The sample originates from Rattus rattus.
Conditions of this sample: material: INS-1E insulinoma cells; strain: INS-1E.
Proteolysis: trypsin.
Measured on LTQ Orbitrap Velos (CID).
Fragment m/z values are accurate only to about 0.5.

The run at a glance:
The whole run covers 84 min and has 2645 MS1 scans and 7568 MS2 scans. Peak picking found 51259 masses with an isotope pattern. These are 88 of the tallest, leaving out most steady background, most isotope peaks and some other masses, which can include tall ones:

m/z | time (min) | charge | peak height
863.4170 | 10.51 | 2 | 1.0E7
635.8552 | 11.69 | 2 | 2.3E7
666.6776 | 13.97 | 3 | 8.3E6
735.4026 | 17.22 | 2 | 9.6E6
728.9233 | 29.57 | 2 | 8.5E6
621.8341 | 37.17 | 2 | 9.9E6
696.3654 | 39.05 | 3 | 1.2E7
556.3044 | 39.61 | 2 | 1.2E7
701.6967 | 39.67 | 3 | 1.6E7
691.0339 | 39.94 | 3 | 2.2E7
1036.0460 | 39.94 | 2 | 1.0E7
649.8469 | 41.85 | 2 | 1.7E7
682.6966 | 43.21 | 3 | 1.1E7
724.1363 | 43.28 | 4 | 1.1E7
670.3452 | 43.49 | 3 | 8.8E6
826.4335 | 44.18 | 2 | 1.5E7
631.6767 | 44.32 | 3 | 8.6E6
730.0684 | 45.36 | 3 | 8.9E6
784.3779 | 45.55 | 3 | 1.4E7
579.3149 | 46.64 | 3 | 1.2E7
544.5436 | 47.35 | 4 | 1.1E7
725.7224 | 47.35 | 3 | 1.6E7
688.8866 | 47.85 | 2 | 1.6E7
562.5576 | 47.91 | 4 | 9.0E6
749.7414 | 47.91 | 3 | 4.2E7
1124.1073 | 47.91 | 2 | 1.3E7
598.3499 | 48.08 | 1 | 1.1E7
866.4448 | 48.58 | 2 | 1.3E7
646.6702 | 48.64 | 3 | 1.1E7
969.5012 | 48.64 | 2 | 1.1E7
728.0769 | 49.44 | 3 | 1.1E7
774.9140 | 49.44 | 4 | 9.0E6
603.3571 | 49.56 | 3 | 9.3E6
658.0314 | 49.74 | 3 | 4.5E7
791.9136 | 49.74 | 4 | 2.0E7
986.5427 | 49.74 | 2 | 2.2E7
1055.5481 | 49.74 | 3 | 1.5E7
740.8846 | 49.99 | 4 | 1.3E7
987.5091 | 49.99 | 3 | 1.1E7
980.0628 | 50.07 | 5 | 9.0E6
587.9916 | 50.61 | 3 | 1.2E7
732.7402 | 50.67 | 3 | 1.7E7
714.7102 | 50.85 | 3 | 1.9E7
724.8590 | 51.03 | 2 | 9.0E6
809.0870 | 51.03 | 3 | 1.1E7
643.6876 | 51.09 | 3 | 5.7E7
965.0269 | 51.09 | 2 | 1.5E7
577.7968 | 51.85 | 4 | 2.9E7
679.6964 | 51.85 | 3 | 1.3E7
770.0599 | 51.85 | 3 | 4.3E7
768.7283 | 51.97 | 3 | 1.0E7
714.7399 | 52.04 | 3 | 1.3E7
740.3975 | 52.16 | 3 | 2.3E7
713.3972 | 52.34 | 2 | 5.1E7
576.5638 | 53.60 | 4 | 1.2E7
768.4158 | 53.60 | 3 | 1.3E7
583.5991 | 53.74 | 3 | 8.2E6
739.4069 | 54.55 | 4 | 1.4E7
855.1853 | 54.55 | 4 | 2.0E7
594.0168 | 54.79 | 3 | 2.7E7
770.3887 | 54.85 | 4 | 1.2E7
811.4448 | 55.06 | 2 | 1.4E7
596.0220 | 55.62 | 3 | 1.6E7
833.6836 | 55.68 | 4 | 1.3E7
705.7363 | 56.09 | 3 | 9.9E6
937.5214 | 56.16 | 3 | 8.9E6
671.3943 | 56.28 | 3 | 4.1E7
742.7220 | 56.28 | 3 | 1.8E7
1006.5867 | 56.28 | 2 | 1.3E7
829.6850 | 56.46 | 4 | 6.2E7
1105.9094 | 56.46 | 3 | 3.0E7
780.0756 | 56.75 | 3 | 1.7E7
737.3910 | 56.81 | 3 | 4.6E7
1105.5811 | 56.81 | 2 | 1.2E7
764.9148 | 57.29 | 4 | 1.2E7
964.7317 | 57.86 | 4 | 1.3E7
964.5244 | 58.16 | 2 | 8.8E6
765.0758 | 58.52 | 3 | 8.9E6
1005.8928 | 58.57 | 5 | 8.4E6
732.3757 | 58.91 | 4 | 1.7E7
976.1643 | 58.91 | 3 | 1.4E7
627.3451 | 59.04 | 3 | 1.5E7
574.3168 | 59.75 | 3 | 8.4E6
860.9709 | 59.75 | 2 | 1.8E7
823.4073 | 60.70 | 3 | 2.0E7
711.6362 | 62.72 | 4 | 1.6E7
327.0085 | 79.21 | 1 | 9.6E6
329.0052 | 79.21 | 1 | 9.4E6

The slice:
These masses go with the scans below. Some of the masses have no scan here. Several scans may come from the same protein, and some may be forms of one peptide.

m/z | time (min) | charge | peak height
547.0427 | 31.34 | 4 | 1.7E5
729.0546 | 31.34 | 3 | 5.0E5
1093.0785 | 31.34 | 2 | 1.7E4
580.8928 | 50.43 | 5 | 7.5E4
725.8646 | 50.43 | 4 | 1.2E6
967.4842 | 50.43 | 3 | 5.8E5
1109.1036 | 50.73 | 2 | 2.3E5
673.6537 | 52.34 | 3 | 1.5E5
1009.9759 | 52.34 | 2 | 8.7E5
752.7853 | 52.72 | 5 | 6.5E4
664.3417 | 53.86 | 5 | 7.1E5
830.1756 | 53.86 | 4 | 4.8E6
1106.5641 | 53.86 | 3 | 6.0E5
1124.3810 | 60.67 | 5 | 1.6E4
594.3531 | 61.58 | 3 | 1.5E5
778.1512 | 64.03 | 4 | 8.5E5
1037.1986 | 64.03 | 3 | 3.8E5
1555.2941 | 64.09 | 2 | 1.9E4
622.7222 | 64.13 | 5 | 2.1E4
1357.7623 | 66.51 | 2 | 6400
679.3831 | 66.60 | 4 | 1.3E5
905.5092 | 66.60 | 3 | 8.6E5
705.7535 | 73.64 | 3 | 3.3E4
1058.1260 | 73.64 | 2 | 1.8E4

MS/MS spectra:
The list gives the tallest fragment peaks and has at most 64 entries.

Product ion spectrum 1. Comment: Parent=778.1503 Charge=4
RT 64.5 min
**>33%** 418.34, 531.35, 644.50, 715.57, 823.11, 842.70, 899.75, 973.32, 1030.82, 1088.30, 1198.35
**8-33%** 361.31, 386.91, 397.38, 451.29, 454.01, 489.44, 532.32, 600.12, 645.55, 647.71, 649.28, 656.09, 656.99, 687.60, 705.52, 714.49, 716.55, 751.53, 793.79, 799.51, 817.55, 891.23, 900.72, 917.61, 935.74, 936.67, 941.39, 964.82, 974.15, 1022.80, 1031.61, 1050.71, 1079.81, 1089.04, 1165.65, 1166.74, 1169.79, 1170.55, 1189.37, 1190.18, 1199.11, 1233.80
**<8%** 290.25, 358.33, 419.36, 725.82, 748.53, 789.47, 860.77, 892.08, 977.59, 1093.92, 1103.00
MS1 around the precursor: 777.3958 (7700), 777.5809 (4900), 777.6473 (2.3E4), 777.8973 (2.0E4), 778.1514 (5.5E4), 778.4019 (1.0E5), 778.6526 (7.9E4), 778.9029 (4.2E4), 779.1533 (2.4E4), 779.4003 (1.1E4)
Likeliest peptide: [iTRAQ8plex]-LLLAGYDDFNC[Carbamidomethyl]NVW[Dioxidation]DALK[iTRAQ8plex]ADR
Probability: 0.85
Alternative assignments: something unlisted (0.15)
Protein: Guanine nucleotide-binding protein G(I)/G(S)/G(T) subunit beta-1 (Gnb1, P54311, Rattus norvegicus)
Annotation: 899.75 is y12++; 1088.30 is y15++; 644.50 is b3; 715.57 is b4; 1030.82 is y14++; 842.70 is y11++; 531.35 is b2; 973.32 is y13++; 1198.35 is y17++; 823.11 is y18+++; 418.34 is b1; 656.09 is y8++; 1169.79 is y16++; 716.55 is b4 M+1; 1165.65 is b8; 935.74 is b6; 917.61 is b6-H2O; 645.55 is b3 M+1; 397.38 is y4++; 489.44 is y6++; 687.60 is y14+++ or a4; 1050.71 is b7; 1166.74 is b8 M+1; 361.31 is y3; 600.12 is y12+++; 936.67 is b6 M+1; 532.32 is b2 M+1; 1233.80 is y18++; 649.28 is y13+++; 454.01 is y5++; 1103.00 is b16++; 358.33 is b4++; 977.59 is y6; 725.82 is y15+++; 860.77 is y19+++; 290.25 is y2; 419.36 is b1 M+1

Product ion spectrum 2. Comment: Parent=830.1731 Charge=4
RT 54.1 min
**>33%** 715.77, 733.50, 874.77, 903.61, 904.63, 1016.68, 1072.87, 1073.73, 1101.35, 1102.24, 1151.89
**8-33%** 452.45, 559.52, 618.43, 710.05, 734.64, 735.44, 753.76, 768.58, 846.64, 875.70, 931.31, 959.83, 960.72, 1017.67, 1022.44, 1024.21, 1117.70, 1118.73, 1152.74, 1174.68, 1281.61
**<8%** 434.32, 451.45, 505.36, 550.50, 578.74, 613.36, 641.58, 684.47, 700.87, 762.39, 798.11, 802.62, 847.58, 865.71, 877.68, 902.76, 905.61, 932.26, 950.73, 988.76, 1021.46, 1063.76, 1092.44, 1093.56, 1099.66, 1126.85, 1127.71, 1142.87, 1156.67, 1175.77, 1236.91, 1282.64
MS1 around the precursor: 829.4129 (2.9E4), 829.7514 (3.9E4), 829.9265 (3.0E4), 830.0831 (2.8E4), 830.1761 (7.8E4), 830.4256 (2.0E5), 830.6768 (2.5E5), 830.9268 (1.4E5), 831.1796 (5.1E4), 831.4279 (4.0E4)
Likeliest peptide: [iTRAQ8plex]-EALDLGITGPEGIEISHPEELEAEATHR
Probability: 0.99
Protein: Dihydropyrimidinase-related protein 5 (Dpysl5, Q9JHU0, Rattus norvegicus)
Annotation: 1072.87 is y19++; 1101.35 is y20++; 903.61 is b6; 1151.89 is y21++; 715.77 is y19+++; 1016.68 is b7; 733.50 is b4; 874.77 is y15++; 904.63 is b6 M+1; 959.83 is y17++; 559.52 is b8++; 846.64 is b5; 1017.67 is b7 M+1; 931.31 is y16++; 1174.68 is b9; 753.76 is y13++; 1117.70 is b8; 452.45 is b6++; 1118.73 is b8 M+1; 1281.61 is y11; 618.43 is b3; 1024.21 is y18++; 1175.77 is b9 M+1; 684.47 is y6; 434.32 is b1; 1282.64 is y11 M+1; 1156.67 is b9-H2O; 1236.91 is y23++; 1099.66 is b8-H2O; 847.58 is b5 M+1; 641.58 is y11++; 613.36 is y5; 505.36 is b2

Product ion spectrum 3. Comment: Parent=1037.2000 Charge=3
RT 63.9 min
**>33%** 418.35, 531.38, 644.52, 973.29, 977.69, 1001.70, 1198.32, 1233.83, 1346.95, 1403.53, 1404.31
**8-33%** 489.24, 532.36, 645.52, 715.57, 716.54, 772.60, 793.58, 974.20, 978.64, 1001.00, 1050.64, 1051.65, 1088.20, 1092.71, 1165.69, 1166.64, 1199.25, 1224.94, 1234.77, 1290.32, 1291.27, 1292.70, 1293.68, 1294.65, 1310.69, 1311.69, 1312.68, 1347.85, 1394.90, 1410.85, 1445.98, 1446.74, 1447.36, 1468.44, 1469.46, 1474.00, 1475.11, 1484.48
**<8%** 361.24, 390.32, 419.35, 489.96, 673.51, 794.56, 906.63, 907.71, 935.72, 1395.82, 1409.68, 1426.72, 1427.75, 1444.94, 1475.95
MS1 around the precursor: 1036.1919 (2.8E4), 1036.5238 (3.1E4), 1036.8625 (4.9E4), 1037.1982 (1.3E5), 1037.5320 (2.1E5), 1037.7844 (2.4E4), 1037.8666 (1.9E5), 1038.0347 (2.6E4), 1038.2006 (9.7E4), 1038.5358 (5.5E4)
The same neutral mass as scan 1, in a different charge state. Shared peaks include scan 1's b7, b8, y3, y6, y13++, y15++, y17++ and y18++.
Likeliest peptide: [iTRAQ8plex]-LLLAGYDDFNC[Carbamidomethyl]NVW[Dioxidation]DALK[iTRAQ8plex]ADR
Probability: 0.90
Protein: Guanine nucleotide-binding protein G(I)/G(S)/G(T) subunit beta-1 (Gnb1, P54311, Rattus norvegicus)
Annotation: 1346.95 is y20++; 418.35 is b1; 1233.83 is y18++; 973.29 is y13++; 1198.32 is y17++; 977.69 is y6; 644.52 is b3; 531.38 is b2; 1165.69 is b8; 715.57 is b4; 1290.32 is y19++; 1468.44 is b20++; 978.64 is y6 M+1; 1166.64 is b8 M+1; 793.58 is y4; 1293.68 is y8-NH3; 1310.69 is y8; 1050.64 is b7; 772.60 is b5; 1092.71 is y7; 1311.69 is y8 M+1; 1088.20 is y15++; 645.52 is b3 M+1; 1051.65 is b7 M+1; 716.54 is b4 M+1; 1292.70 is y8-H2O; 1294.65 is y8-NH3 M+1; 1410.85 is b19++; 532.36 is b2 M+1; 390.32 is a1; 935.72 is b6; 361.24 is y3; 906.63 is y5; 1426.72 is b10; 1427.75 is b10 M+1; 419.35 is b1 M+1; 794.56 is y4 M+1

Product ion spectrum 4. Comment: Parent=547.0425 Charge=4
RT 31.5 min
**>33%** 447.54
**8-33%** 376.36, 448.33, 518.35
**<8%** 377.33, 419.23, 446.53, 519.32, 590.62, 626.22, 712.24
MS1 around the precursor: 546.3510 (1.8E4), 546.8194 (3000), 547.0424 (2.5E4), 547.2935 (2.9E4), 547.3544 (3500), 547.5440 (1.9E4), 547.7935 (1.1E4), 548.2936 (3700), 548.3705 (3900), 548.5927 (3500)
Likeliest peptide: [iTRAQ8plex]-TIDEGDADEVTK[iTRAQ8plex]QR
Probability: 0.90
Protein: Lysine-specific demethylase (Kdm3b, A0A8I5ZXX2, Rattus norvegicus)
Annotation: 518.35 is y11+++; 419.23 is y4++

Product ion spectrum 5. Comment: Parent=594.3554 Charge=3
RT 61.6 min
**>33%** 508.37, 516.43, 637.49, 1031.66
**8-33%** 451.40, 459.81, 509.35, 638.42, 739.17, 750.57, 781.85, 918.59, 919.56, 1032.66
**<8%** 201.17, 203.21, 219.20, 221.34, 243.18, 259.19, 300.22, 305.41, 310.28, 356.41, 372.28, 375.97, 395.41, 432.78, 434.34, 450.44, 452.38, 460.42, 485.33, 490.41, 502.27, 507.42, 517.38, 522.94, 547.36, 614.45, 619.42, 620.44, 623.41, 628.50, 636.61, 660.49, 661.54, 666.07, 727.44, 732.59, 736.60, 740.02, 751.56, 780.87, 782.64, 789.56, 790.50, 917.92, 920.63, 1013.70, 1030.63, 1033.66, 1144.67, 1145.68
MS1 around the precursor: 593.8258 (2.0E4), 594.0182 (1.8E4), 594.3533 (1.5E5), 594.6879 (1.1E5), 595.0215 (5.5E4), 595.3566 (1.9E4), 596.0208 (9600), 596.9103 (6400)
Likeliest peptide: [iTRAQ8plex]-ELLEELLEGK[iTRAQ8plex]
Probability: 0.99
Protein: Cingulin (Cgn, A0ABK0LBY8, Rattus norvegicus)
Annotation: 508.37 is y2; 637.49 is y3; 516.43 is b6++; 1031.66 is b6; 918.59 is b5; 451.40 is y1; 1032.66 is b6 M+1; 509.35 is y2 M+1; 638.42 is y3 M+1; 750.57 is y4; 459.81 is b5++; 919.56 is b5 M+1; 660.49 is b3; 619.42 is y3-H2O; 507.42 is b6-H2O++; 789.56 is b4; 1144.67 is b7; 547.36 is b2; 375.97 is y4++; 434.34 is b1; 751.56 is y4 M+1; 452.38 is y1 M+1; 661.54 is b3 M+1; 1145.68 is b7 M+1; 790.50 is b4 M+1; 620.44 is y3-H2O M+1

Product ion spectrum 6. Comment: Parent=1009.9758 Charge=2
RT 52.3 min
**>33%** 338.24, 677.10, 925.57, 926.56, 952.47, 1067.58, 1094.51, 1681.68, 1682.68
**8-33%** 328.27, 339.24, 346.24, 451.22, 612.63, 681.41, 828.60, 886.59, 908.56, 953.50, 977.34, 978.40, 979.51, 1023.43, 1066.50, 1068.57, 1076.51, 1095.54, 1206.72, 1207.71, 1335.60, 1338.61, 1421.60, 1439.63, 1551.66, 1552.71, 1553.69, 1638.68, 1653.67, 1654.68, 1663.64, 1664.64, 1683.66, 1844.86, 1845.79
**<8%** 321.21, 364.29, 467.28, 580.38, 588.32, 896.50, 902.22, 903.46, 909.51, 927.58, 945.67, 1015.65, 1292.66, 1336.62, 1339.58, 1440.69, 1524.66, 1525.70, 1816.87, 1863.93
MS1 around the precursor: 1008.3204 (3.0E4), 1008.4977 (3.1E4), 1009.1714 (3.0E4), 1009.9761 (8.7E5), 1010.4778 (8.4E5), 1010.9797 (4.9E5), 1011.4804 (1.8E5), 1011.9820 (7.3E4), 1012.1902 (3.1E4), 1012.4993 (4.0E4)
Likeliest peptide: [Acetyl]-SSFSSEERAAPFTLEYR
Probability: 0.99
Protein: inorganic diphosphatase (Ppa1, Q499R7, Rattus norvegicus)
Annotation: 925.57 is y7; 1681.68 is b15; 1682.68 is b15 M+1; 338.24 is y2; 1094.51 is b10; 1067.58 is y9; 926.56 is y7 M+1; 677.10 is y11++; 952.47 is b8; 1095.54 is b10 M+1; 612.63 is y10++; 1066.50 is a10; 1068.57 is y9 M+1; 979.51 is y8-NH3; 1552.71 is b14; 953.50 is b8 M+1; 1844.86 is b16; 1845.79 is b16 M+1; 1023.43 is b9; 1206.72 is y10-NH3; 828.60 is y6 or y14++; 681.41 is y5; 1207.71 is y10-NH3 M+1; 1553.69 is b14 M+1; 1338.61 is b12; 1076.51 is b10-H2O; 908.56 is y7-NH3; 346.24 is b3-H2O; 1335.60 is y11-NH3; 1421.60 is b13-H2O; 1439.63 is b13; 451.22 is b4; 321.21 is y2-NH3; 1816.87 is a16; 580.38 is y4; 902.22 is y15++; 945.67 is y16++; 1336.62 is y11-NH3 M+1; 909.51 is y7-NH3 M+1; 364.29 is b3; 467.28 is y3; 1440.69 is b13 M+1; 1339.58 is b12 M+1

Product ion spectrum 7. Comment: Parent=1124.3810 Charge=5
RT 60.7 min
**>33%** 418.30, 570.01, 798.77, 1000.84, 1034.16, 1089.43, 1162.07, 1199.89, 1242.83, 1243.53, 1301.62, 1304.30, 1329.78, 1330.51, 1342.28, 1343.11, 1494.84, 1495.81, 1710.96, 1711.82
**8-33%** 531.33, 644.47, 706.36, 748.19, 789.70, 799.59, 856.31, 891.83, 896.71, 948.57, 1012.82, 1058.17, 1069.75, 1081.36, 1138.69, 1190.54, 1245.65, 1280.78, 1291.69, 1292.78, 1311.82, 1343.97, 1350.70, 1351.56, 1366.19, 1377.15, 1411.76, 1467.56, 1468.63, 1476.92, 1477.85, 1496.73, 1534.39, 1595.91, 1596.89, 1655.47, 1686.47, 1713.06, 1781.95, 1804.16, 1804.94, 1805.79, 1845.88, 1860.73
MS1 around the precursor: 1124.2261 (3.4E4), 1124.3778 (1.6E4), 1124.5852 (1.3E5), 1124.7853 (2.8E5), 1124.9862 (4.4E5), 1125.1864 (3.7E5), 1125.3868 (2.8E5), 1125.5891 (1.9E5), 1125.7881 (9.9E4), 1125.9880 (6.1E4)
Likeliest peptide: no reliable match

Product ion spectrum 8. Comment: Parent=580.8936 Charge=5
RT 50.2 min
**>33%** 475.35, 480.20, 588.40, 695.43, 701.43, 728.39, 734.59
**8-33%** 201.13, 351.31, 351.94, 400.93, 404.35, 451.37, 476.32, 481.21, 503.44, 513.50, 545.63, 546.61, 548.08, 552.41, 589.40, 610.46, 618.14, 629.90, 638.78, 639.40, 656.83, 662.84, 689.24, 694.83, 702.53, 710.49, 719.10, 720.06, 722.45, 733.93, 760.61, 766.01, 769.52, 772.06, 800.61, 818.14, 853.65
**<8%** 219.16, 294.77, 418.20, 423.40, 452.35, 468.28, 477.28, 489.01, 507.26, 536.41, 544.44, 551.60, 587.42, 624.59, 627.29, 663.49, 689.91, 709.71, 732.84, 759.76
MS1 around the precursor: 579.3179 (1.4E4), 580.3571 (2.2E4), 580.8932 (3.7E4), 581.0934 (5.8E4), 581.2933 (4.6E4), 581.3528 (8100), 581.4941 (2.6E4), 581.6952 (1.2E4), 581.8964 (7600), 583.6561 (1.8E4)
Likeliest peptide: [iTRAQ8plex]-VAILVDDM[Oxidation]ADTC[Carbamidomethyl]GTIC[Carbamidomethyl]HAADK[iTRAQ8plex]
Probability: 0.99
Protein: Ribose-phosphate pyrophosphokinase 1 (Prps1, P60892, Rattus norvegicus) (or a close relative)
Annotation: 701.43 is b4; 588.40 is b3; 475.35 is b2; 451.37 is y1; 719.10 is y10++; 589.40 is b3 M+1; 772.06 is y18+++; 503.44 is y6++; 702.53 is b4 M+1; 404.35 is b1; 769.52 is y11++; 610.46 is y8++; 476.32 is b2 M+1; 800.61 is b5; 452.35 is y1 M+1; 423.40 is y5++; 732.84 is b11++

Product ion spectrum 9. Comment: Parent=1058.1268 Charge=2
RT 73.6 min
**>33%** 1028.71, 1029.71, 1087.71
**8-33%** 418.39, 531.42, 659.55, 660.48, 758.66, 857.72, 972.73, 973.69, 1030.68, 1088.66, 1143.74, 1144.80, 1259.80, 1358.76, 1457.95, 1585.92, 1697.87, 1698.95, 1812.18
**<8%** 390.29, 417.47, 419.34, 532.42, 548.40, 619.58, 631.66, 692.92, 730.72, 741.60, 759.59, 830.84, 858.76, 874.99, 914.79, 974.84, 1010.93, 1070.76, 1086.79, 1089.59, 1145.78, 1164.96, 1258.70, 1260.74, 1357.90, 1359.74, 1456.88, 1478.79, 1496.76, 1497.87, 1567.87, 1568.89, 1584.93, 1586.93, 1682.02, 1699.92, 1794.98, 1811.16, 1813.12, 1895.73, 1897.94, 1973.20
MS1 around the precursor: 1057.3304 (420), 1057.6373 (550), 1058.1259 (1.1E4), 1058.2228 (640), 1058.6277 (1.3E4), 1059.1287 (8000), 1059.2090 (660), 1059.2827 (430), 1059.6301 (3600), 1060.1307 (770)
Likeliest peptide: [iTRAQ8plex]-LLQVVDDPQALAIFLR
Probability: 0.99
Protein: Glutamate-rich WD repeat-containing protein 1 (Grwd1, Q5XI13, Rattus norvegicus)
Annotation: 1028.71 is y9; 1029.71 is y9 M+1; 1087.71 is b7; 1088.66 is b7 M+1; 972.73 is b6; 659.55 is b3; 1143.74 is y10; 973.69 is b6 M+1; 1697.87 is y15; 418.39 is b1; 531.42 is b2; 758.66 is b4; 857.72 is b5; 660.48 is b3 M+1; 1357.90 is y12; 1258.70 is y11; 1811.16 is b14-NH3; 858.76 is b5 M+1; 532.42 is b2 M+1; 759.59 is b4 M+1; 1584.93 is y14; 1456.88 is y13; 1070.76 is b7-NH3; 419.34 is b1 M+1; 548.40 is y4; 619.58 is y5; 631.66 is a3; 390.29 is a1; 730.72 is a4; 741.60 is b4-NH3

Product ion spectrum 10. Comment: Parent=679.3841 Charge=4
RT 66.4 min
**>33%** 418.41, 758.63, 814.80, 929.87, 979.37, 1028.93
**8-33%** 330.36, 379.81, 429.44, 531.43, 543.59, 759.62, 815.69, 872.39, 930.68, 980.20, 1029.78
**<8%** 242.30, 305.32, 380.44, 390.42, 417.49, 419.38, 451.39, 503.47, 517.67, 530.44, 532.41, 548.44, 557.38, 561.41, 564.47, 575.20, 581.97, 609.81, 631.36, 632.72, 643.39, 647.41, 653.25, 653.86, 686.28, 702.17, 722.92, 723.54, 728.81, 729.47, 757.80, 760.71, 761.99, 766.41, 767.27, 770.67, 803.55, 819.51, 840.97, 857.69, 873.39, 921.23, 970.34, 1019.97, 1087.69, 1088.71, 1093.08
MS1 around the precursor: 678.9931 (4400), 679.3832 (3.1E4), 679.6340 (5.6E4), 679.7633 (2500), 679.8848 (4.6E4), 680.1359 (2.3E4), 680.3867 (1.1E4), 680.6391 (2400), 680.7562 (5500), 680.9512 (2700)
Relative to scan 9, the neutral mass is about 599.27 Da heavier. The peaks in common include that scan's b1, b2, b4, b5 and b7.
Likeliest peptide: [iTRAQ8plex]-LLQVVDDPQALAIFLRDEQAR
Probability: 0.99
Protein: Glutamate-rich WD repeat-containing protein 1 (Grwd1, Q5XI13, Rattus norvegicus)
Annotation: 929.87 is y16++; 979.37 is y17++; 758.63 is b4; 814.80 is y14++; 1028.93 is y18++; 418.41 is b1; 531.43 is b2; 872.39 is y15++; 543.59 is y14+++; 379.81 is b4++; 759.62 is b4 M+1; 429.44 is b5++; 330.36 is b3++; 419.38 is b1 M+1; 532.41 is b2 M+1; 702.17 is y12++; 1087.69 is b7; 390.42 is a1; 1088.71 is b7 M+1; 857.69 is b5

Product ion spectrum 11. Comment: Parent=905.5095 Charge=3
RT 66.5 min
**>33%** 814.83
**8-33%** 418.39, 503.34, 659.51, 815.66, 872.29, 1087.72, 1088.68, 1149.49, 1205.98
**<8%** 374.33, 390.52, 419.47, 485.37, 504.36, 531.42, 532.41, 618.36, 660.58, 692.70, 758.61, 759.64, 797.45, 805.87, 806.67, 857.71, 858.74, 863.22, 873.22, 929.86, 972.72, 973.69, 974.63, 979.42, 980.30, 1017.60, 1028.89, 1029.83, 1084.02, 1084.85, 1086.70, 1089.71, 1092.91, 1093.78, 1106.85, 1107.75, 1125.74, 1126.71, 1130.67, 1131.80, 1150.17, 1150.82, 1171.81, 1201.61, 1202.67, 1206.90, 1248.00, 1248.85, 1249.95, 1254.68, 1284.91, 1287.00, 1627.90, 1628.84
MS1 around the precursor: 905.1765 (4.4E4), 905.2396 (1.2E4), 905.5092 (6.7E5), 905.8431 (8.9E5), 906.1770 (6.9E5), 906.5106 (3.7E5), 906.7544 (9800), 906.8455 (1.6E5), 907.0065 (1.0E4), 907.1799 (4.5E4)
The same neutral mass as scan 10, at another charge and at about the same time. Shared peaks include that scan's b1, b2, b4, b5, b7, y14++, y15++ and y18++.
Likeliest peptide: [iTRAQ8plex]-LLQVVDDPQALAIFLRDEQAR
Probability: 0.99
Protein: Glutamate-rich WD repeat-containing protein 1 (Grwd1, Q5XI13, Rattus norvegicus)
Annotation: 814.83 is y14++; 1087.72 is b7; 1149.49 is y20++; 872.29 is y15++; 1088.68 is b7 M+1; 503.34 is y4; 418.39 is b1; 659.51 is b3; 972.72 is b6; 1028.89 is y18++; 758.61 is b4; 531.42 is b2; 1092.91 is y19++; 1106.85 is b17++; 973.69 is b6 M+1; 1017.60 is y8-NH3; 857.71 is b5; 692.70 is b10++; 504.36 is y4 M+1; 660.58 is b3 M+1; 374.33 is y3; 863.22 is y15-H2O++; 759.64 is b4 M+1; 419.47 is b1 M+1; 618.36 is y5; 858.74 is b5 M+1; 532.41 is b2 M+1

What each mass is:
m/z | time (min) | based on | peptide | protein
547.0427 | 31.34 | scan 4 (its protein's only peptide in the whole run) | [iTRAQ8plex]-TIDEGDADEVTK[iTRAQ8plex]QR | Kdm3b (rests on one peptide)
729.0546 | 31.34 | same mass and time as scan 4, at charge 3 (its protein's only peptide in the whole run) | [iTRAQ8plex]-TIDEGDADEVTK[iTRAQ8plex]QR | Kdm3b (rests on one peptide)
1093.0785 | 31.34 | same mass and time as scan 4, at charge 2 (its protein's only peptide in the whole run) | [iTRAQ8plex]-TIDEGDADEVTK[iTRAQ8plex]QR | Kdm3b (rests on one peptide)
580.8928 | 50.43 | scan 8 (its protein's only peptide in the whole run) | [iTRAQ8plex]-VAILVDDM[Oxidation]ADTC[Carbamidomethyl]GTIC[Carbamidomethyl]HAADK[iTRAQ8plex] | Prps1 (or a close relative) (rests on one peptide)
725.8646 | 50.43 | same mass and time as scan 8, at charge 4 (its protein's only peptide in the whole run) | [iTRAQ8plex]-VAILVDDM[Oxidation]ADTC[Carbamidomethyl]GTIC[Carbamidomethyl]HAADK[iTRAQ8plex] | Prps1 (or a close relative) (rests on one peptide)
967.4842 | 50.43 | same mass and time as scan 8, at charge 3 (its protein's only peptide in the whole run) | [iTRAQ8plex]-VAILVDDM[Oxidation]ADTC[Carbamidomethyl]GTIC[Carbamidomethyl]HAADK[iTRAQ8plex] | Prps1 (or a close relative) (rests on one peptide)
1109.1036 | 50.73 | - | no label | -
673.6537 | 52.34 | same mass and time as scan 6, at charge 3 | [Acetyl]-SSFSSEERAAPFTLEYR | Ppa1
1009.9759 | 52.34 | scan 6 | [Acetyl]-SSFSSEERAAPFTLEYR | Ppa1
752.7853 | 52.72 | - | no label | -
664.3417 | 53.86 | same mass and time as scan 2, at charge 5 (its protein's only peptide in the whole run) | [iTRAQ8plex]-EALDLGITGPEGIEISHPEELEAEATHR | Dpysl5 (rests on one peptide)
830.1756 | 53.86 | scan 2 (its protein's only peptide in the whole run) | [iTRAQ8plex]-EALDLGITGPEGIEISHPEELEAEATHR | Dpysl5 (rests on one peptide)
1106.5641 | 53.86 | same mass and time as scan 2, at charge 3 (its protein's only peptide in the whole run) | [iTRAQ8plex]-EALDLGITGPEGIEISHPEELEAEATHR | Dpysl5 (rests on one peptide)
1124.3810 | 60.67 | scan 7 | no label | -
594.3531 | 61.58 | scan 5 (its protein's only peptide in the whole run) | [iTRAQ8plex]-ELLEELLEGK[iTRAQ8plex] | Cgn (rests on one peptide)
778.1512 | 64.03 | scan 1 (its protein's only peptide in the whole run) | [iTRAQ8plex]-LLLAGYDDFNC[Carbamidomethyl]NVW[Dioxidation]DALK[iTRAQ8plex]ADR | Gnb1 (rests on one peptide)
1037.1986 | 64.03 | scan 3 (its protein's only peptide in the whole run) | [iTRAQ8plex]-LLLAGYDDFNC[Carbamidomethyl]NVW[Dioxidation]DALK[iTRAQ8plex]ADR | Gnb1 (rests on one peptide)
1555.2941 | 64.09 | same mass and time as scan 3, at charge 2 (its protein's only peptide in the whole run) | [iTRAQ8plex]-LLLAGYDDFNC[Carbamidomethyl]NVW[Dioxidation]DALK[iTRAQ8plex]ADR | Gnb1 (rests on one peptide)
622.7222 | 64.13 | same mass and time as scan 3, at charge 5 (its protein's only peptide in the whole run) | [iTRAQ8plex]-LLLAGYDDFNC[Carbamidomethyl]NVW[Dioxidation]DALK[iTRAQ8plex]ADR | Gnb1 (rests on one peptide)
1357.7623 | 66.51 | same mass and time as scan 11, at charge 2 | [iTRAQ8plex]-LLQVVDDPQALAIFLRDEQAR | Grwd1
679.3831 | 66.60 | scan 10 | [iTRAQ8plex]-LLQVVDDPQALAIFLRDEQAR | Grwd1
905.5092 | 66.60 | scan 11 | [iTRAQ8plex]-LLQVVDDPQALAIFLRDEQAR | Grwd1
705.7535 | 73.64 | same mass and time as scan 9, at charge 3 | [iTRAQ8plex]-LLQVVDDPQALAIFLR | Grwd1
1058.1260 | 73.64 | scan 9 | [iTRAQ8plex]-LLQVVDDPQALAIFLR | Grwd1

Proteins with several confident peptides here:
- Scans 9, 10 and 11: 2 peptides of Glutamate-rich WD repeat-containing protein 1 (Grwd1, Q5XI13, Rattus norvegicus). These scans cover residues 182-202 of its 445 residues.